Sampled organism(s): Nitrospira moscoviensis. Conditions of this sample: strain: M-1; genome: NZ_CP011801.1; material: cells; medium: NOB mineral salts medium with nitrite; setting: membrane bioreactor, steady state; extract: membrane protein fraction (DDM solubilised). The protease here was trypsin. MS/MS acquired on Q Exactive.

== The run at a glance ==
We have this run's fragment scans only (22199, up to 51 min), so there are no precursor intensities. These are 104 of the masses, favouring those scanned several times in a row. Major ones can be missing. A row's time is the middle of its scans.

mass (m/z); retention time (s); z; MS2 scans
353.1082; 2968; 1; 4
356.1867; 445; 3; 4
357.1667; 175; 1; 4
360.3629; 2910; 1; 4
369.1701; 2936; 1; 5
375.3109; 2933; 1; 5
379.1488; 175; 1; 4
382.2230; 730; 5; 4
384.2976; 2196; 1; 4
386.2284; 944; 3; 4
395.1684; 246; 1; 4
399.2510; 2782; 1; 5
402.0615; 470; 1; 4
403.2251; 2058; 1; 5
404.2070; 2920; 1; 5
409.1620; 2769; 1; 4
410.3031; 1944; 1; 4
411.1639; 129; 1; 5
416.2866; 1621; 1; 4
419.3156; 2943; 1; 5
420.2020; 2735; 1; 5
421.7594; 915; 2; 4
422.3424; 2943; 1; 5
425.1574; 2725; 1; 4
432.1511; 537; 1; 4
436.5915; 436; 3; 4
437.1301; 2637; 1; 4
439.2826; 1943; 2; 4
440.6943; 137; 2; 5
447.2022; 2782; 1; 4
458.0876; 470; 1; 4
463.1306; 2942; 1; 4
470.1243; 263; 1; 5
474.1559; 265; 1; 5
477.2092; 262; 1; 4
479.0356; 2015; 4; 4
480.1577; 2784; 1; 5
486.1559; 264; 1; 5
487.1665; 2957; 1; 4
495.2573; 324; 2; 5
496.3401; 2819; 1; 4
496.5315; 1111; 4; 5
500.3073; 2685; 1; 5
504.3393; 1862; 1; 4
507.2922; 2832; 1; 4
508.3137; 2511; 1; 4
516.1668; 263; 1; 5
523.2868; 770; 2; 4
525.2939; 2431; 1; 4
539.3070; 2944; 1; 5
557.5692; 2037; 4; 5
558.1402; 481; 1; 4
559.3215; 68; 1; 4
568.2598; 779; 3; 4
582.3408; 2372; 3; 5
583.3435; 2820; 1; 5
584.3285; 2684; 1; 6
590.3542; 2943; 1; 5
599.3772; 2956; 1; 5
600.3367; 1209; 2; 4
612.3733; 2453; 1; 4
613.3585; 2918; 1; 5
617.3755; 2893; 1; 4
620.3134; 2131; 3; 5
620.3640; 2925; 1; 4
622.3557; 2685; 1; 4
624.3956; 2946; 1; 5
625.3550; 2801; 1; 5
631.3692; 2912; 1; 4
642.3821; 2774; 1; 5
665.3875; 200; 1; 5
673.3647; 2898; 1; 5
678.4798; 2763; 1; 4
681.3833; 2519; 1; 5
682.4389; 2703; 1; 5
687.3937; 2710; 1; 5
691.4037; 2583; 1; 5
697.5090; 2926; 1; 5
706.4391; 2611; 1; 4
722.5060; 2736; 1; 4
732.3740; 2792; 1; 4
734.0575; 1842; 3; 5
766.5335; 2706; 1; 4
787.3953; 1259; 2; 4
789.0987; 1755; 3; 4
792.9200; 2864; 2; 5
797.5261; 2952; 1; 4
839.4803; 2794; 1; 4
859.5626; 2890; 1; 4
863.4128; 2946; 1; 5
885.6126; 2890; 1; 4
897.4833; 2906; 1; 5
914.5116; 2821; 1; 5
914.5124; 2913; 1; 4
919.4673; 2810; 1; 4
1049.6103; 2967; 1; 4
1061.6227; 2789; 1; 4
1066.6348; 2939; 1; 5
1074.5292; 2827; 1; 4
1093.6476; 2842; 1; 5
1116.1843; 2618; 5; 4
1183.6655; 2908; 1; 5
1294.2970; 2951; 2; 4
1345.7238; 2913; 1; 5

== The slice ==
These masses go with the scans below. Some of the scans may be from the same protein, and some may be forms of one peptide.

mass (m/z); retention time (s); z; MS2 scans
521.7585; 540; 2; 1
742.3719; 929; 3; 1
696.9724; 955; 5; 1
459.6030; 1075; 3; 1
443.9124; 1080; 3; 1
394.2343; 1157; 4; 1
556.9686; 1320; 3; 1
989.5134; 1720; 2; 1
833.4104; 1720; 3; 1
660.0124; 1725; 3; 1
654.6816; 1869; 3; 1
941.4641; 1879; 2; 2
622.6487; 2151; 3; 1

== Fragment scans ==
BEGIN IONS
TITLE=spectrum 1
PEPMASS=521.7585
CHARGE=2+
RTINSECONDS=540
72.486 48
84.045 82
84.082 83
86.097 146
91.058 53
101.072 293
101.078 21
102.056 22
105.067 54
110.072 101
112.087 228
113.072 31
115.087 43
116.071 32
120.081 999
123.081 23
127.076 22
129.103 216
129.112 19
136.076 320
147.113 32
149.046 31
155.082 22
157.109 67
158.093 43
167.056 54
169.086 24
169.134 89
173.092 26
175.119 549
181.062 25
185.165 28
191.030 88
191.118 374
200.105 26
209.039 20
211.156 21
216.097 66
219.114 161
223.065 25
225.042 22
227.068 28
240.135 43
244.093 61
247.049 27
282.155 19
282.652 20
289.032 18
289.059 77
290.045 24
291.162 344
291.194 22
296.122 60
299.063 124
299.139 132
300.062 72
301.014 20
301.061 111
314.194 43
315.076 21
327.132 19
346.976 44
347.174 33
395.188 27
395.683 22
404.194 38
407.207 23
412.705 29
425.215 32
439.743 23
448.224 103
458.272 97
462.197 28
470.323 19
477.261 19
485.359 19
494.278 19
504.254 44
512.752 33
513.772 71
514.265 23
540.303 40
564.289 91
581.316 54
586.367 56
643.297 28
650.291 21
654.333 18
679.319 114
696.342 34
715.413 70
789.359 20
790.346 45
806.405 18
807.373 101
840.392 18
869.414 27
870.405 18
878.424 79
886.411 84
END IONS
Leading candidate: FAQDSYRR
Confidence: very high
What each peak is: 84.045 Imm-Q-NH3, 101.072 Imm-Q, 112.087 Imm-R-NH3, 120.081 Imm-F, 129.112 Imm-R, 136.076 Imm-Y, 157.109 y1-H2O, 158.093 y1-NH3, 175.119 y1, 191.118 a2, 200.105 int(AQ), 216.097 int(QD-CO), 219.114 b2, 244.093 int(QD), 282.155 y4-H2O++, 282.652 y4-NH3++, 291.162 y4++, 314.194 y2-NH3, 347.174 b3, 404.194 y6-NH3++, 407.207 int(SYR), 412.705 y6++, 448.224 y7++, 462.197 b4, 477.261 y3-NH3, 512.752 precursor-H2O++, 564.289 y4-NH3, 581.316 y4, 679.319 y5-NH3, 696.342 y5, 807.373 y6-NH3

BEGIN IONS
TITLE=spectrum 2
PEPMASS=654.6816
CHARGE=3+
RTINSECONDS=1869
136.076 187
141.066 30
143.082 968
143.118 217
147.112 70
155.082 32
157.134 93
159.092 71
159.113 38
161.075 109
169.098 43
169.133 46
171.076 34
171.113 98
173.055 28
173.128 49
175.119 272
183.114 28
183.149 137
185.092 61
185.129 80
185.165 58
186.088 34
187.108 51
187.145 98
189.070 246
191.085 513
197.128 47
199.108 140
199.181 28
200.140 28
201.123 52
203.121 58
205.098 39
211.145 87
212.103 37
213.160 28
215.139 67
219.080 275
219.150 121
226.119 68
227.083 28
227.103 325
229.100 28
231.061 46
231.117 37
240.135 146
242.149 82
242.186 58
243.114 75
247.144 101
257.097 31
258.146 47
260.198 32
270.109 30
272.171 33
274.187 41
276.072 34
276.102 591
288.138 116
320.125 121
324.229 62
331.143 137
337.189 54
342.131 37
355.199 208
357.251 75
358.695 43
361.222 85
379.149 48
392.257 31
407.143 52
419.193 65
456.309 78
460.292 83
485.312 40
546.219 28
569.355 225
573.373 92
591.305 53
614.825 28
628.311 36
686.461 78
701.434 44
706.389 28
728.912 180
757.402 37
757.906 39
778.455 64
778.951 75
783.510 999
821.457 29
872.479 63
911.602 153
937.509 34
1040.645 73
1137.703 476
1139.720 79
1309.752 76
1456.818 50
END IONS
Leading candidate: SMGMVFGDPEKPLLVSVR
Confidence: very high
What each peak is: 159.113 int(VS-CO), 161.075 int(MG-CO), 169.098 int(VS-H2O), 173.055 int(GD), 175.119 y1, 183.149 int(PL-CO), 185.165 int(LV-CO), 187.108 int(VS), 189.070 int(MG), 191.085 a2, 199.108 int(PE-CO), 203.121 int(MV-CO), 205.098 int(FG), 211.145 int(PL), 213.160 int(LV), 219.080 b2, 219.150 int(VF-CO), 227.103 int(PE), 231.117 int(MV), 240.135 int(EK-H2O), 247.144 int(VF), 258.146 int(EK), 270.109 int(GDP), 274.187 y2, 276.102 b3, 288.138 int(GMV), 320.125 int(FGD), 324.229 int(PLL), 337.189 int(PEK-H2O), 342.131 int(DPE), 355.199 int(PEK), 361.222 y3, 379.149 a4, 392.257 y7++, 407.143 b4, 419.193 int(VFGD), 456.309 y8++, 460.292 y4, 569.355 y10++, 573.373 y5, 686.461 y6, 728.912 y13++, 778.455 y14++, 778.951 y14++ M+1, 783.510 y7, 872.479 y16++, 911.602 y8, 1040.645 y9, 1137.703 y10, 1309.752 y12, 1456.818 y13

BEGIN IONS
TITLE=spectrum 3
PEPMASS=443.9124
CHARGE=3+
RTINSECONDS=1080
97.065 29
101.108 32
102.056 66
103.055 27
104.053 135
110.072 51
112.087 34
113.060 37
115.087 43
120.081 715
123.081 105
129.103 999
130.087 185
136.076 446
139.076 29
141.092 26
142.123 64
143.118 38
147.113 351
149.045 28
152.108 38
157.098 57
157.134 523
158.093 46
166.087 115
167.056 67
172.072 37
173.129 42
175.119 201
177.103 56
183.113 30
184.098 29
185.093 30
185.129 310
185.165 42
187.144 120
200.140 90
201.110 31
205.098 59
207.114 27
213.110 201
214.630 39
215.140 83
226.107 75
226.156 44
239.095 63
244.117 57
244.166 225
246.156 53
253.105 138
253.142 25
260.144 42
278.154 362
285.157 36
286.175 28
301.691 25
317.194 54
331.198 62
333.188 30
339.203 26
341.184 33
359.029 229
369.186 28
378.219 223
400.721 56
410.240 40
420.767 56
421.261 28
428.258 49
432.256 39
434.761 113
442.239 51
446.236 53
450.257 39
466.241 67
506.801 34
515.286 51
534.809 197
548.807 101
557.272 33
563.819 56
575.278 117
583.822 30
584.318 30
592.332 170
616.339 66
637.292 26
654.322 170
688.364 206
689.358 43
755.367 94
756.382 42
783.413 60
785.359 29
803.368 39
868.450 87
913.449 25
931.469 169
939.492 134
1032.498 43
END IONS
Leading candidate: IALTPDRAVDMK
Confidence: high
What each peak is: 101.108 Imm-K, 104.053 Imm-M, 112.087 Imm-R-NH3, 129.103 y1-H2O, 130.087 y1-NH3, 147.113 y1, 157.134 a2, 185.129 b2, 260.144 y2-H2O, 278.154 y2, 286.175 int(ALT), 442.239 int(DRAV), 466.241 y8++, 654.322 int(PDRAVD), 913.449 y8-H2O, 931.469 y8
Another precursor seems to contribute: EQLAAKLEEAAR, 3+, precursor 443.58. Ions: 175.119 y1, 246.156 y2, 317.194 y3, 446.236 y4, 575.278 y5, 688.364 y6

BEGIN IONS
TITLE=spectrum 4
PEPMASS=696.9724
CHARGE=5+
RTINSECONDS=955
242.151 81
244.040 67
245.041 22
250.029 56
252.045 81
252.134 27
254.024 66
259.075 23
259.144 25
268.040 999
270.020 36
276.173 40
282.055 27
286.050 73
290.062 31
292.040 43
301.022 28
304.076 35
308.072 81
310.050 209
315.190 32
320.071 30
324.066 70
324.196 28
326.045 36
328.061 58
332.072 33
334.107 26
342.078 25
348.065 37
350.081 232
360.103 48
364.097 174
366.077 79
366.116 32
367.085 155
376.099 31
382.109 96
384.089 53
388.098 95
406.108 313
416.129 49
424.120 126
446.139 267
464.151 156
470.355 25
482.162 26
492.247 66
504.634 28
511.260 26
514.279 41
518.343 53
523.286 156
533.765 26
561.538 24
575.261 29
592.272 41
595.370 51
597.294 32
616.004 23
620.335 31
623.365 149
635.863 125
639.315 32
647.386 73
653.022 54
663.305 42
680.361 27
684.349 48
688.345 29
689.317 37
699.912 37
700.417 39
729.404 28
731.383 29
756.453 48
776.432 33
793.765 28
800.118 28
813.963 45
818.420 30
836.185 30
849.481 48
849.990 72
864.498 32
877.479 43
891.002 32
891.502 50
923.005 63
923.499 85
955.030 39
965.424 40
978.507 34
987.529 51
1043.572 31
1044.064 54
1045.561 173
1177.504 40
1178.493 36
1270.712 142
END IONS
Leading candidate: no peptide assigned

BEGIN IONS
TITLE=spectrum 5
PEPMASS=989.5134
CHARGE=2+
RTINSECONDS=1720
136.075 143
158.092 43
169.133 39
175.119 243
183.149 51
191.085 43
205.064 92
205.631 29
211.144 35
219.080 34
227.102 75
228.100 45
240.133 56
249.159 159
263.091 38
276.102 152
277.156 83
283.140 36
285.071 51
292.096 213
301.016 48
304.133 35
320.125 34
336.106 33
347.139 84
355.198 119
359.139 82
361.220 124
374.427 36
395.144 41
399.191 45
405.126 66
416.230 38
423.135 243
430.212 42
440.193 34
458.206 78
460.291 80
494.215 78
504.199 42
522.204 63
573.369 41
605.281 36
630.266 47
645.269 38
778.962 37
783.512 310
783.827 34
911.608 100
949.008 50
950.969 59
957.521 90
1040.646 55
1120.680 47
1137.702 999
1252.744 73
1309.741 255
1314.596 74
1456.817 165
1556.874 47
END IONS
Relative to scan 2, this peptide measures about 15.99 Da heavier. The peaks in common include that scan's y4, y5, y7, y8, y9, y10, y12 and y13. Moved by the same mass: scan 2's b4 to 423.135.
Leading candidate: SMGM(+15.99)VFGDPEKPLLVSVR
Confidence: high
Lower-ranked matches: SM(+15.99)GMVFGDPEKPLLVSVR, very low
What each peak is for the leading candidate: 158.092 y1-NH3, 175.119 y1, 183.149 int(PL-CO), 191.085 a2, 205.064 int(GM(+15.99)), 211.144 int(PL), 219.080 b2, 227.102 int(PE), 276.102 b3, 304.133 int(GM(+15.99)V), 320.125 int(FGD), 336.106 int(MGM(+15.99)), 355.198 int(PEK), 359.139 b4-CH4SO, 361.220 y3, 395.144 a4, 405.126 b4-H2O, 423.135 b4, 458.206 b5-CH4SO, 460.291 y4, 494.215 a5, 504.199 b5-H2O, 522.204 b5, 573.369 y5, 783.512 y7, 911.608 y8, 1040.646 y9, 1120.680 y10-NH3, 1137.702 y10, 1252.744 y11, 1309.741 y12, 1456.817 y13

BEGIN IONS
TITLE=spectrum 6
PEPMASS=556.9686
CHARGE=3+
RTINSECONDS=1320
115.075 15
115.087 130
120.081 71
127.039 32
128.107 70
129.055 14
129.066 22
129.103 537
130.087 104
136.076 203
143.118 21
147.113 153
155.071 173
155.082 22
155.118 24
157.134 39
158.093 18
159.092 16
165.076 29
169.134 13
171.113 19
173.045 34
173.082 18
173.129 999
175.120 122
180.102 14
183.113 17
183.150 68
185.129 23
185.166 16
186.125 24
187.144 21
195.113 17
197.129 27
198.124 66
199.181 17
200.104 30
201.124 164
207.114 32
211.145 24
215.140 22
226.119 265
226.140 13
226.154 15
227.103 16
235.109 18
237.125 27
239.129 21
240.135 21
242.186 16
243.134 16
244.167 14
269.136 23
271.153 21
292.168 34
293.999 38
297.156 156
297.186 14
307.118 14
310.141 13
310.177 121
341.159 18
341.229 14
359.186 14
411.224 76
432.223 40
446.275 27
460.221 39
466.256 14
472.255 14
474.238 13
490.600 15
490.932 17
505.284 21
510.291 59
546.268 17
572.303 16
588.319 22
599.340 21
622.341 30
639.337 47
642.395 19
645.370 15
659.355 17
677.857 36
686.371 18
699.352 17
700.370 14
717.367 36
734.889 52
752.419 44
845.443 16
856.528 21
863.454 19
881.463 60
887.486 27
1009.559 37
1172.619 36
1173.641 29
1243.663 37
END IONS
Leading candidate: TVPQAYKELEVTYK
Confidence: very high
What each peak is: 129.103 y1-H2O, 130.087 y1-NH3, 136.076 Imm-Y, 147.113 y1, 169.134 int(VP-CO), 173.129 a2, 183.113 b2-H2O, 197.129 int(VP), 198.124 int(PQ-CO), 200.104 int(QA), 201.124 b2, 207.114 int(AY-CO), 215.140 int(EL-CO), 226.119 int(PQ), 235.109 int(AY), 243.134 int(EL), 292.168 y2-H2O, 297.156 int(PQA), 310.177 y2, 411.224 y3, 460.221 int(PQAY), 505.284 y8++, 510.291 y4, 588.319 int(PQAYK), 639.337 y5, 734.889 y12++, 752.419 y6, 863.454 y7-H2O, 881.463 y7, 1009.559 y8, 1172.619 y9, 1243.663 y10

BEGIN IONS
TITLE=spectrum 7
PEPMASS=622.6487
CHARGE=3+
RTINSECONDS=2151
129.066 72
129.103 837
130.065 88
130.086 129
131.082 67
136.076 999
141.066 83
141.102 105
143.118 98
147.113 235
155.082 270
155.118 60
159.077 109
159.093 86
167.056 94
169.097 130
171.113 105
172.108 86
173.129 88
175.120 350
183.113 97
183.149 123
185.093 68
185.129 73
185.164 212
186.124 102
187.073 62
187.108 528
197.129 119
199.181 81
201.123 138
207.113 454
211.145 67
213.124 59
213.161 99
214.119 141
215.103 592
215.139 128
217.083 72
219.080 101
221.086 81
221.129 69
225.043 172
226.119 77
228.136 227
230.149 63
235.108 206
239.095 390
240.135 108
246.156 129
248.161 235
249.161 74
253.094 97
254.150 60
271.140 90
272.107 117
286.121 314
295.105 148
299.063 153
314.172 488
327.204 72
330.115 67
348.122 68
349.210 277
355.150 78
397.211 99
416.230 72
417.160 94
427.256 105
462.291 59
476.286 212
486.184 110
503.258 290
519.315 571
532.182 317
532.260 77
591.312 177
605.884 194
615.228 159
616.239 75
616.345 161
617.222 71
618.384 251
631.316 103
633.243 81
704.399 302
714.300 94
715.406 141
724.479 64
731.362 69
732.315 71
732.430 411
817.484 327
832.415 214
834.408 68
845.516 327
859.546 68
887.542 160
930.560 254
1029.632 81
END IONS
Leading candidate: ASMPGMMDTVLNVGLTTK
Confidence: very high
What each peak is: 129.103 y1-H2O, 130.086 y1-NH3, 131.082 a2, 141.066 b2-H2O, 147.113 y1, 159.077 b2, 230.149 y2-H2O, 248.161 y2, 272.107 b3-H2O, 349.210 y3, 462.291 y4, 519.315 y5, 618.384 y6, 715.406 y7-NH3, 732.430 y7, 845.516 y8

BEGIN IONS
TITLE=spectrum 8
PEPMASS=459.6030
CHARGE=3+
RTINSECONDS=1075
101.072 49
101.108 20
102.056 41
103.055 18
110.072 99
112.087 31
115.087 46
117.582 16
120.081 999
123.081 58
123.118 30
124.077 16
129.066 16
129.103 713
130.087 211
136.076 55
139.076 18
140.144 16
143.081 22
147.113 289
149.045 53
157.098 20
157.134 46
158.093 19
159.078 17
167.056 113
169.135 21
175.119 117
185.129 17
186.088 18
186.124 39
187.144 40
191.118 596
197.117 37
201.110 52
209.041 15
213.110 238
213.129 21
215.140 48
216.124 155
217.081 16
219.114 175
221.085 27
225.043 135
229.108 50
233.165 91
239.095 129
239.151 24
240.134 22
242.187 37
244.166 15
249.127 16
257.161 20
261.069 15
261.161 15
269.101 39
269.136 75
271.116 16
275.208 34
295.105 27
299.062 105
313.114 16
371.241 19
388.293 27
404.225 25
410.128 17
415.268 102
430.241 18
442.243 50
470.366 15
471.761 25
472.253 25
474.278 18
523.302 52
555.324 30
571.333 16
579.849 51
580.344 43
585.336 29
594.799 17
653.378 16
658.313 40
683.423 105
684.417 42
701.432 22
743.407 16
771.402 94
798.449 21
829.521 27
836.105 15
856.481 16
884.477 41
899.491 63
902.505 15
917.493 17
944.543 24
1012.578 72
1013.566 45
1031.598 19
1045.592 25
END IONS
Leading candidate: AFITDVRGELKK
Confidence: very high
What each peak is: 101.108 Imm-K, 102.056 Imm-E, 112.087 Imm-R-NH3, 120.081 Imm-F, 129.103 y1-H2O, 130.087 y1-NH3, 147.113 y1, 191.118 a2, 219.114 b2, 275.208 y2, 388.293 y3, 415.268 y7++, 442.243 int(VRGE), 472.253 int(TDVR), 523.302 y9++, 571.333 y10-NH3++, 579.849 y10++, 653.378 y11++, 829.521 y7, 944.543 y8, 1045.592 y9

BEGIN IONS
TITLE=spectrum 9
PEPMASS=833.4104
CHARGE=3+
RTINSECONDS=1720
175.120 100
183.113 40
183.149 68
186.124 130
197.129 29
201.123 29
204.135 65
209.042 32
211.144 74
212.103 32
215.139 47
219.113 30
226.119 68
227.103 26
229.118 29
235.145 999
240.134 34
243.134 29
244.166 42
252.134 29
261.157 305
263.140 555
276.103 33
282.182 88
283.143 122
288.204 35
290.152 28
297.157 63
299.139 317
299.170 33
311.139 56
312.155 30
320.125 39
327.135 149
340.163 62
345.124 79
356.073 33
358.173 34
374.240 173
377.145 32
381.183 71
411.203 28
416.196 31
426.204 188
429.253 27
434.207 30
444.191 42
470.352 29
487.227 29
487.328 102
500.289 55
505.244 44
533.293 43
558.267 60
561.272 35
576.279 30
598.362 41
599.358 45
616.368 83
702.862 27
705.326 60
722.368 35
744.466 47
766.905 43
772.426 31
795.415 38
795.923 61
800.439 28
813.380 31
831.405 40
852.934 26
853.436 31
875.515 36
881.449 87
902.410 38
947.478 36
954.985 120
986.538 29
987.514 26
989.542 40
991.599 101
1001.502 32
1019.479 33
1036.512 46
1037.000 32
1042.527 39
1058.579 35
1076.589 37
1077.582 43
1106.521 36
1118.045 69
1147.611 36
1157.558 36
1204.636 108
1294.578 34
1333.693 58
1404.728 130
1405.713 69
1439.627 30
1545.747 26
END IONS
Leading candidate: YVYYFGDGKAEGASNMKELLGGK isolated at M+1
Confidence: very high
What each peak is: 186.124 y2-H2O, 204.135 y2, 215.139 int(EL-CO), 235.145 a2, 243.134 int(EL), 244.166 y5++, 261.157 y3, 263.140 b2, 283.143 int(YF-CO), 299.139 int(YY-CO), 311.139 int(YF), 320.125 int(FGD), 327.135 int(YY), 358.173 int(GDGK), 374.240 y4, 377.145 int(FGDG), 426.204 b3, 429.253 y8-H2O++, 487.328 y5, 598.362 y6-H2O, 616.368 y6, 702.862 y14++, 744.466 y7, 766.905 y15++, 795.415 y16++, 795.923 y16++ M+1, 852.934 y17++, 853.436 y17++ M+1, 875.515 y8, 881.449 y18++, 954.985 y19++, 989.542 y9, 1036.512 y20++, 1058.579 y10-H2O, 1076.589 y10, 1118.045 y21++, 1147.611 y11, 1204.636 y12, 1333.693 y13, 1404.728 y14

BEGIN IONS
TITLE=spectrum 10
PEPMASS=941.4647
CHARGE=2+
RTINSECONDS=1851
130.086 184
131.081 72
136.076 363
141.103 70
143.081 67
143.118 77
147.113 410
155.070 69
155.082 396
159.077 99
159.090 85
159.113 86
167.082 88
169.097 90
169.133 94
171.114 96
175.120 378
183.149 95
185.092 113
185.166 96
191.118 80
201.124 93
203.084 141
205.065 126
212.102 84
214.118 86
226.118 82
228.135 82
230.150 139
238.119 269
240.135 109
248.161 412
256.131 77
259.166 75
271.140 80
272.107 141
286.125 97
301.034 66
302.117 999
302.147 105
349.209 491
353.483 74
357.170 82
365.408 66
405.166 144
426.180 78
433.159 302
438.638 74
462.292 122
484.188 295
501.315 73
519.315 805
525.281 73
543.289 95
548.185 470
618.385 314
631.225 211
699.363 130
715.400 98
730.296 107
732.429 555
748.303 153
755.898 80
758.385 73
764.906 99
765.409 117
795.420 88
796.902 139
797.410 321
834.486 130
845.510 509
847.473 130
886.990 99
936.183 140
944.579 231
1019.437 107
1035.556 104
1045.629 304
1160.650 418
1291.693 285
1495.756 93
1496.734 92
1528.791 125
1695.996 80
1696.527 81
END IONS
Against scan 7, this peptide measures about 15.99 Da heavier. The peaks in common include that scan's y1, y2, y3, y4, y5, y6, y7 and y8.
Leading candidate: ASMPGM(+15.99)MDTVLNVGLTTK
Confidence: high
What each peak is: 130.086 y1-NH3, 131.081 a2, 147.113 y1, 159.077 b2, 230.150 y2-H2O, 248.161 y2, 271.140 int(NVG), 272.107 b3-H2O, 286.125 int(MPG), 302.117 int(PGM(+15.99)), 349.209 y3, 426.180 b5-H2O, 433.159 int(MPGM(+15.99)), 462.292 y4, 519.315 y5, 548.185 int(PGM(+15.99)MD), 618.385 y6, 715.400 y7-NH3, 732.429 y7, 764.906 y15-CH4SO++, 765.409 y15-CH4SO++ M+1, 796.902 y15++, 845.510 y8, 944.579 y9, 1045.629 y10, 1160.650 y11, 1291.693 y12, 1495.756 y14

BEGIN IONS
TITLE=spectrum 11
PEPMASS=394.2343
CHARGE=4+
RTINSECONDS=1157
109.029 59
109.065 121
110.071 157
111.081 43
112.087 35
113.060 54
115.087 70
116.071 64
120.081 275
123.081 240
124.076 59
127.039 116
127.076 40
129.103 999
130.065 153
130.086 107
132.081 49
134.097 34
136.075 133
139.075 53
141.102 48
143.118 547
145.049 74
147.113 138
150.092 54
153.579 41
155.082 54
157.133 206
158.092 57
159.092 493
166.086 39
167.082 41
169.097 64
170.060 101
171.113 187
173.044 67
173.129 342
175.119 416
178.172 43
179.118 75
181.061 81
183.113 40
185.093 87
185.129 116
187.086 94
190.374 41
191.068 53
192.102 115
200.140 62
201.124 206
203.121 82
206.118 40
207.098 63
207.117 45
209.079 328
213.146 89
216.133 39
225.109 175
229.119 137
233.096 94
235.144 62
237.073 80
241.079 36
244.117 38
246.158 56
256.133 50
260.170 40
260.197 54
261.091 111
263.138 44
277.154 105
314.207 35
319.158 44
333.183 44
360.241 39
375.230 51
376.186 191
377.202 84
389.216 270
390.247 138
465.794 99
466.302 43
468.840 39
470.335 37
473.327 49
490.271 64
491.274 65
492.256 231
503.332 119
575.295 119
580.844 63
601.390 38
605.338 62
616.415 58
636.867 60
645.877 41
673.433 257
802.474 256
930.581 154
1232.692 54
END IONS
Leading candidate: IAVEMVKEGLISKR isolated at M+1
Confidence: very high
What each peak is: 112.087 Imm-R-NH3, 157.133 a2, 158.092 y1-NH3, 175.119 y1, 185.129 b2, 390.247 y3, 465.794 y8++, 503.332 y4, 580.844 y10++, 616.415 y5, 673.433 y6, 802.474 y7, 930.581 y8

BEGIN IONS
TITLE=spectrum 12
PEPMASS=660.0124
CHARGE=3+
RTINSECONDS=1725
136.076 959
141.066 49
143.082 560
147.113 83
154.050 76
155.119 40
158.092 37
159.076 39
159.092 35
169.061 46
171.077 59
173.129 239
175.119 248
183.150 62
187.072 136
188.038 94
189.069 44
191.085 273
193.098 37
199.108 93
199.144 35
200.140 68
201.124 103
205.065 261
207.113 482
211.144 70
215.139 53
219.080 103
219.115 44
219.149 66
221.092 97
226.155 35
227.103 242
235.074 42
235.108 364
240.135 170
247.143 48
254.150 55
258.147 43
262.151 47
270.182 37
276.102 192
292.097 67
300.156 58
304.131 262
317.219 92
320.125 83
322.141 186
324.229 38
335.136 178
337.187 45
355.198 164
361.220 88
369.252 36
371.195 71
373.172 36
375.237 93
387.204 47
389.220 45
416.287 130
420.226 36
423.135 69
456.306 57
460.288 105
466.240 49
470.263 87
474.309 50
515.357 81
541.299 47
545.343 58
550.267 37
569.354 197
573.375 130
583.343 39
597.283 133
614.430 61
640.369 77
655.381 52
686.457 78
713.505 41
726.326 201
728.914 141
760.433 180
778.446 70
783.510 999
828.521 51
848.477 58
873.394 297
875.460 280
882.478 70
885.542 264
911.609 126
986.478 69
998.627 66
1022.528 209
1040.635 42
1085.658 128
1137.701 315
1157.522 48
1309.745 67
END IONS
Same neutral mass as scan 5, in a different charge state and at about the same time. The peaks in common include that scan's y1, y3, y4, y5, y7, y8, y10 and y12.
Leading candidate: SMGM(+15.99)VFGDPEKPLLVSVR
Confidence: low
Lower-ranked matches: SM(+15.99)GMVFGDPEKPLLVSVR, very low
What each peak is for the leading candidate: 158.092 y1-NH3, 175.119 y1, 191.085 a2, 219.080 b2, 276.102 b3, 304.131 int(GM(+15.99)V), 320.125 int(FGD), 324.229 int(PLL), 337.187 int(PEK-H2O), 355.198 int(PEK), 361.220 y3, 423.135 b4, 456.306 y8++, 460.288 y4, 569.354 y10++, 573.375 y5, 655.381 y12++, 686.457 y6, 728.914 y13++, 778.446 y14++, 783.510 y7, 911.609 y8, 1137.701 y10, 1309.745 y12
Another precursor seems to contribute: YASLGDVVVVAVK, 2+, precursor 660.38. Ions: 147.113 y1, 235.108 b2, 317.219 y3, 322.141 b3, 416.287 y4, 515.357 y5, 828.521 y8, 885.542 y9, 998.627 y10, 1085.658 y11

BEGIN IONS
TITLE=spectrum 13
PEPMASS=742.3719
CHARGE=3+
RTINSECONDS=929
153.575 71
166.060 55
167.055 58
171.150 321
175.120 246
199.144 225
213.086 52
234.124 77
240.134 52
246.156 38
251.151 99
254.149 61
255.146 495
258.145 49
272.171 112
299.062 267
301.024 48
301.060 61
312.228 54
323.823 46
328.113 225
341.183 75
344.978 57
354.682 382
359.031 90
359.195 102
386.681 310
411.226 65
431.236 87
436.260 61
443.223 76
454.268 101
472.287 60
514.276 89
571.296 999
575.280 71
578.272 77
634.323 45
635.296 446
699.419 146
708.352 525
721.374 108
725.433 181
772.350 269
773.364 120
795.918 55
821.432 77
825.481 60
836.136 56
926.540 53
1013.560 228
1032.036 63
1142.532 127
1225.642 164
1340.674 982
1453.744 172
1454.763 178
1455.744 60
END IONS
Leading candidate: VVLVREETSPDDIHGM(+15.99)NAAR
Confidence: very high
What each peak is: 171.150 a2, 175.120 y1, 199.144 b2, 213.086 int(PD), 246.156 y2, 251.151 int(IH), 312.228 b3, 328.113 int(PDD), 354.682 y7-CH4SO++, 386.681 y7++, 411.226 y8-CH4SO++, 431.236 y4, 443.223 y8++, 514.276 y5-CH4SO, 571.296 y6-CH4SO, 578.272 y5, 635.296 y6, 708.352 y7-CH4SO, 772.350 y7, 795.918 b14++, 825.481 b7, 926.540 b8, 1013.560 b9, 1225.642 b11, 1340.674 b12, 1453.744 b13

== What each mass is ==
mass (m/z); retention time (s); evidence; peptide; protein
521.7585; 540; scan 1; FAQDSYRR; ppdK
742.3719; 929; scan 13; VVLVREETSPDDIHGM(+15.99)NAAR; ppdK
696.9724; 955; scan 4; not assigned; -
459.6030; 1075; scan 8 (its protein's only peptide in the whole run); AFITDVRGELKK; secE (rests on one peptide)
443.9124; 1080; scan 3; IALTPDRAVDMK; ppdK
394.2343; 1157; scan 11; IAVEMVKEGLISKR isolated at M+1; ppdK
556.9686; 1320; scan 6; TVPQAYKELEVTYK; ppdK
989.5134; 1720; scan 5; SMGM(+15.99)VFGDPEKPLLVSVR (site uncertain); ppdK
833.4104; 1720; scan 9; YVYYFGDGKAEGASNMKELLGGK isolated at M+1; ppdK
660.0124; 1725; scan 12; SMGM(+15.99)VFGDPEKPLLVSVR (site uncertain); ppdK
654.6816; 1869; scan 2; SMGMVFGDPEKPLLVSVR; ppdK
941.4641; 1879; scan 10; ASMPGM(+15.99)MDTVLNVGLTTK; ppdK
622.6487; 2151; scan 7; ASMPGMMDTVLNVGLTTK; ppdK

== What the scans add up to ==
- Scans 1, 2, 3, 5, 6, 7, 9, 10, 11, 12 and 13: 8 peptides of Pyruvate, phosphate dikinase (ppdK, A0A0K2GF53). These scans cover residues 5-27, 80-97, 102-119, 133-140, 301-314, 353-366, 411-422 and 428-447 of its 935 residues.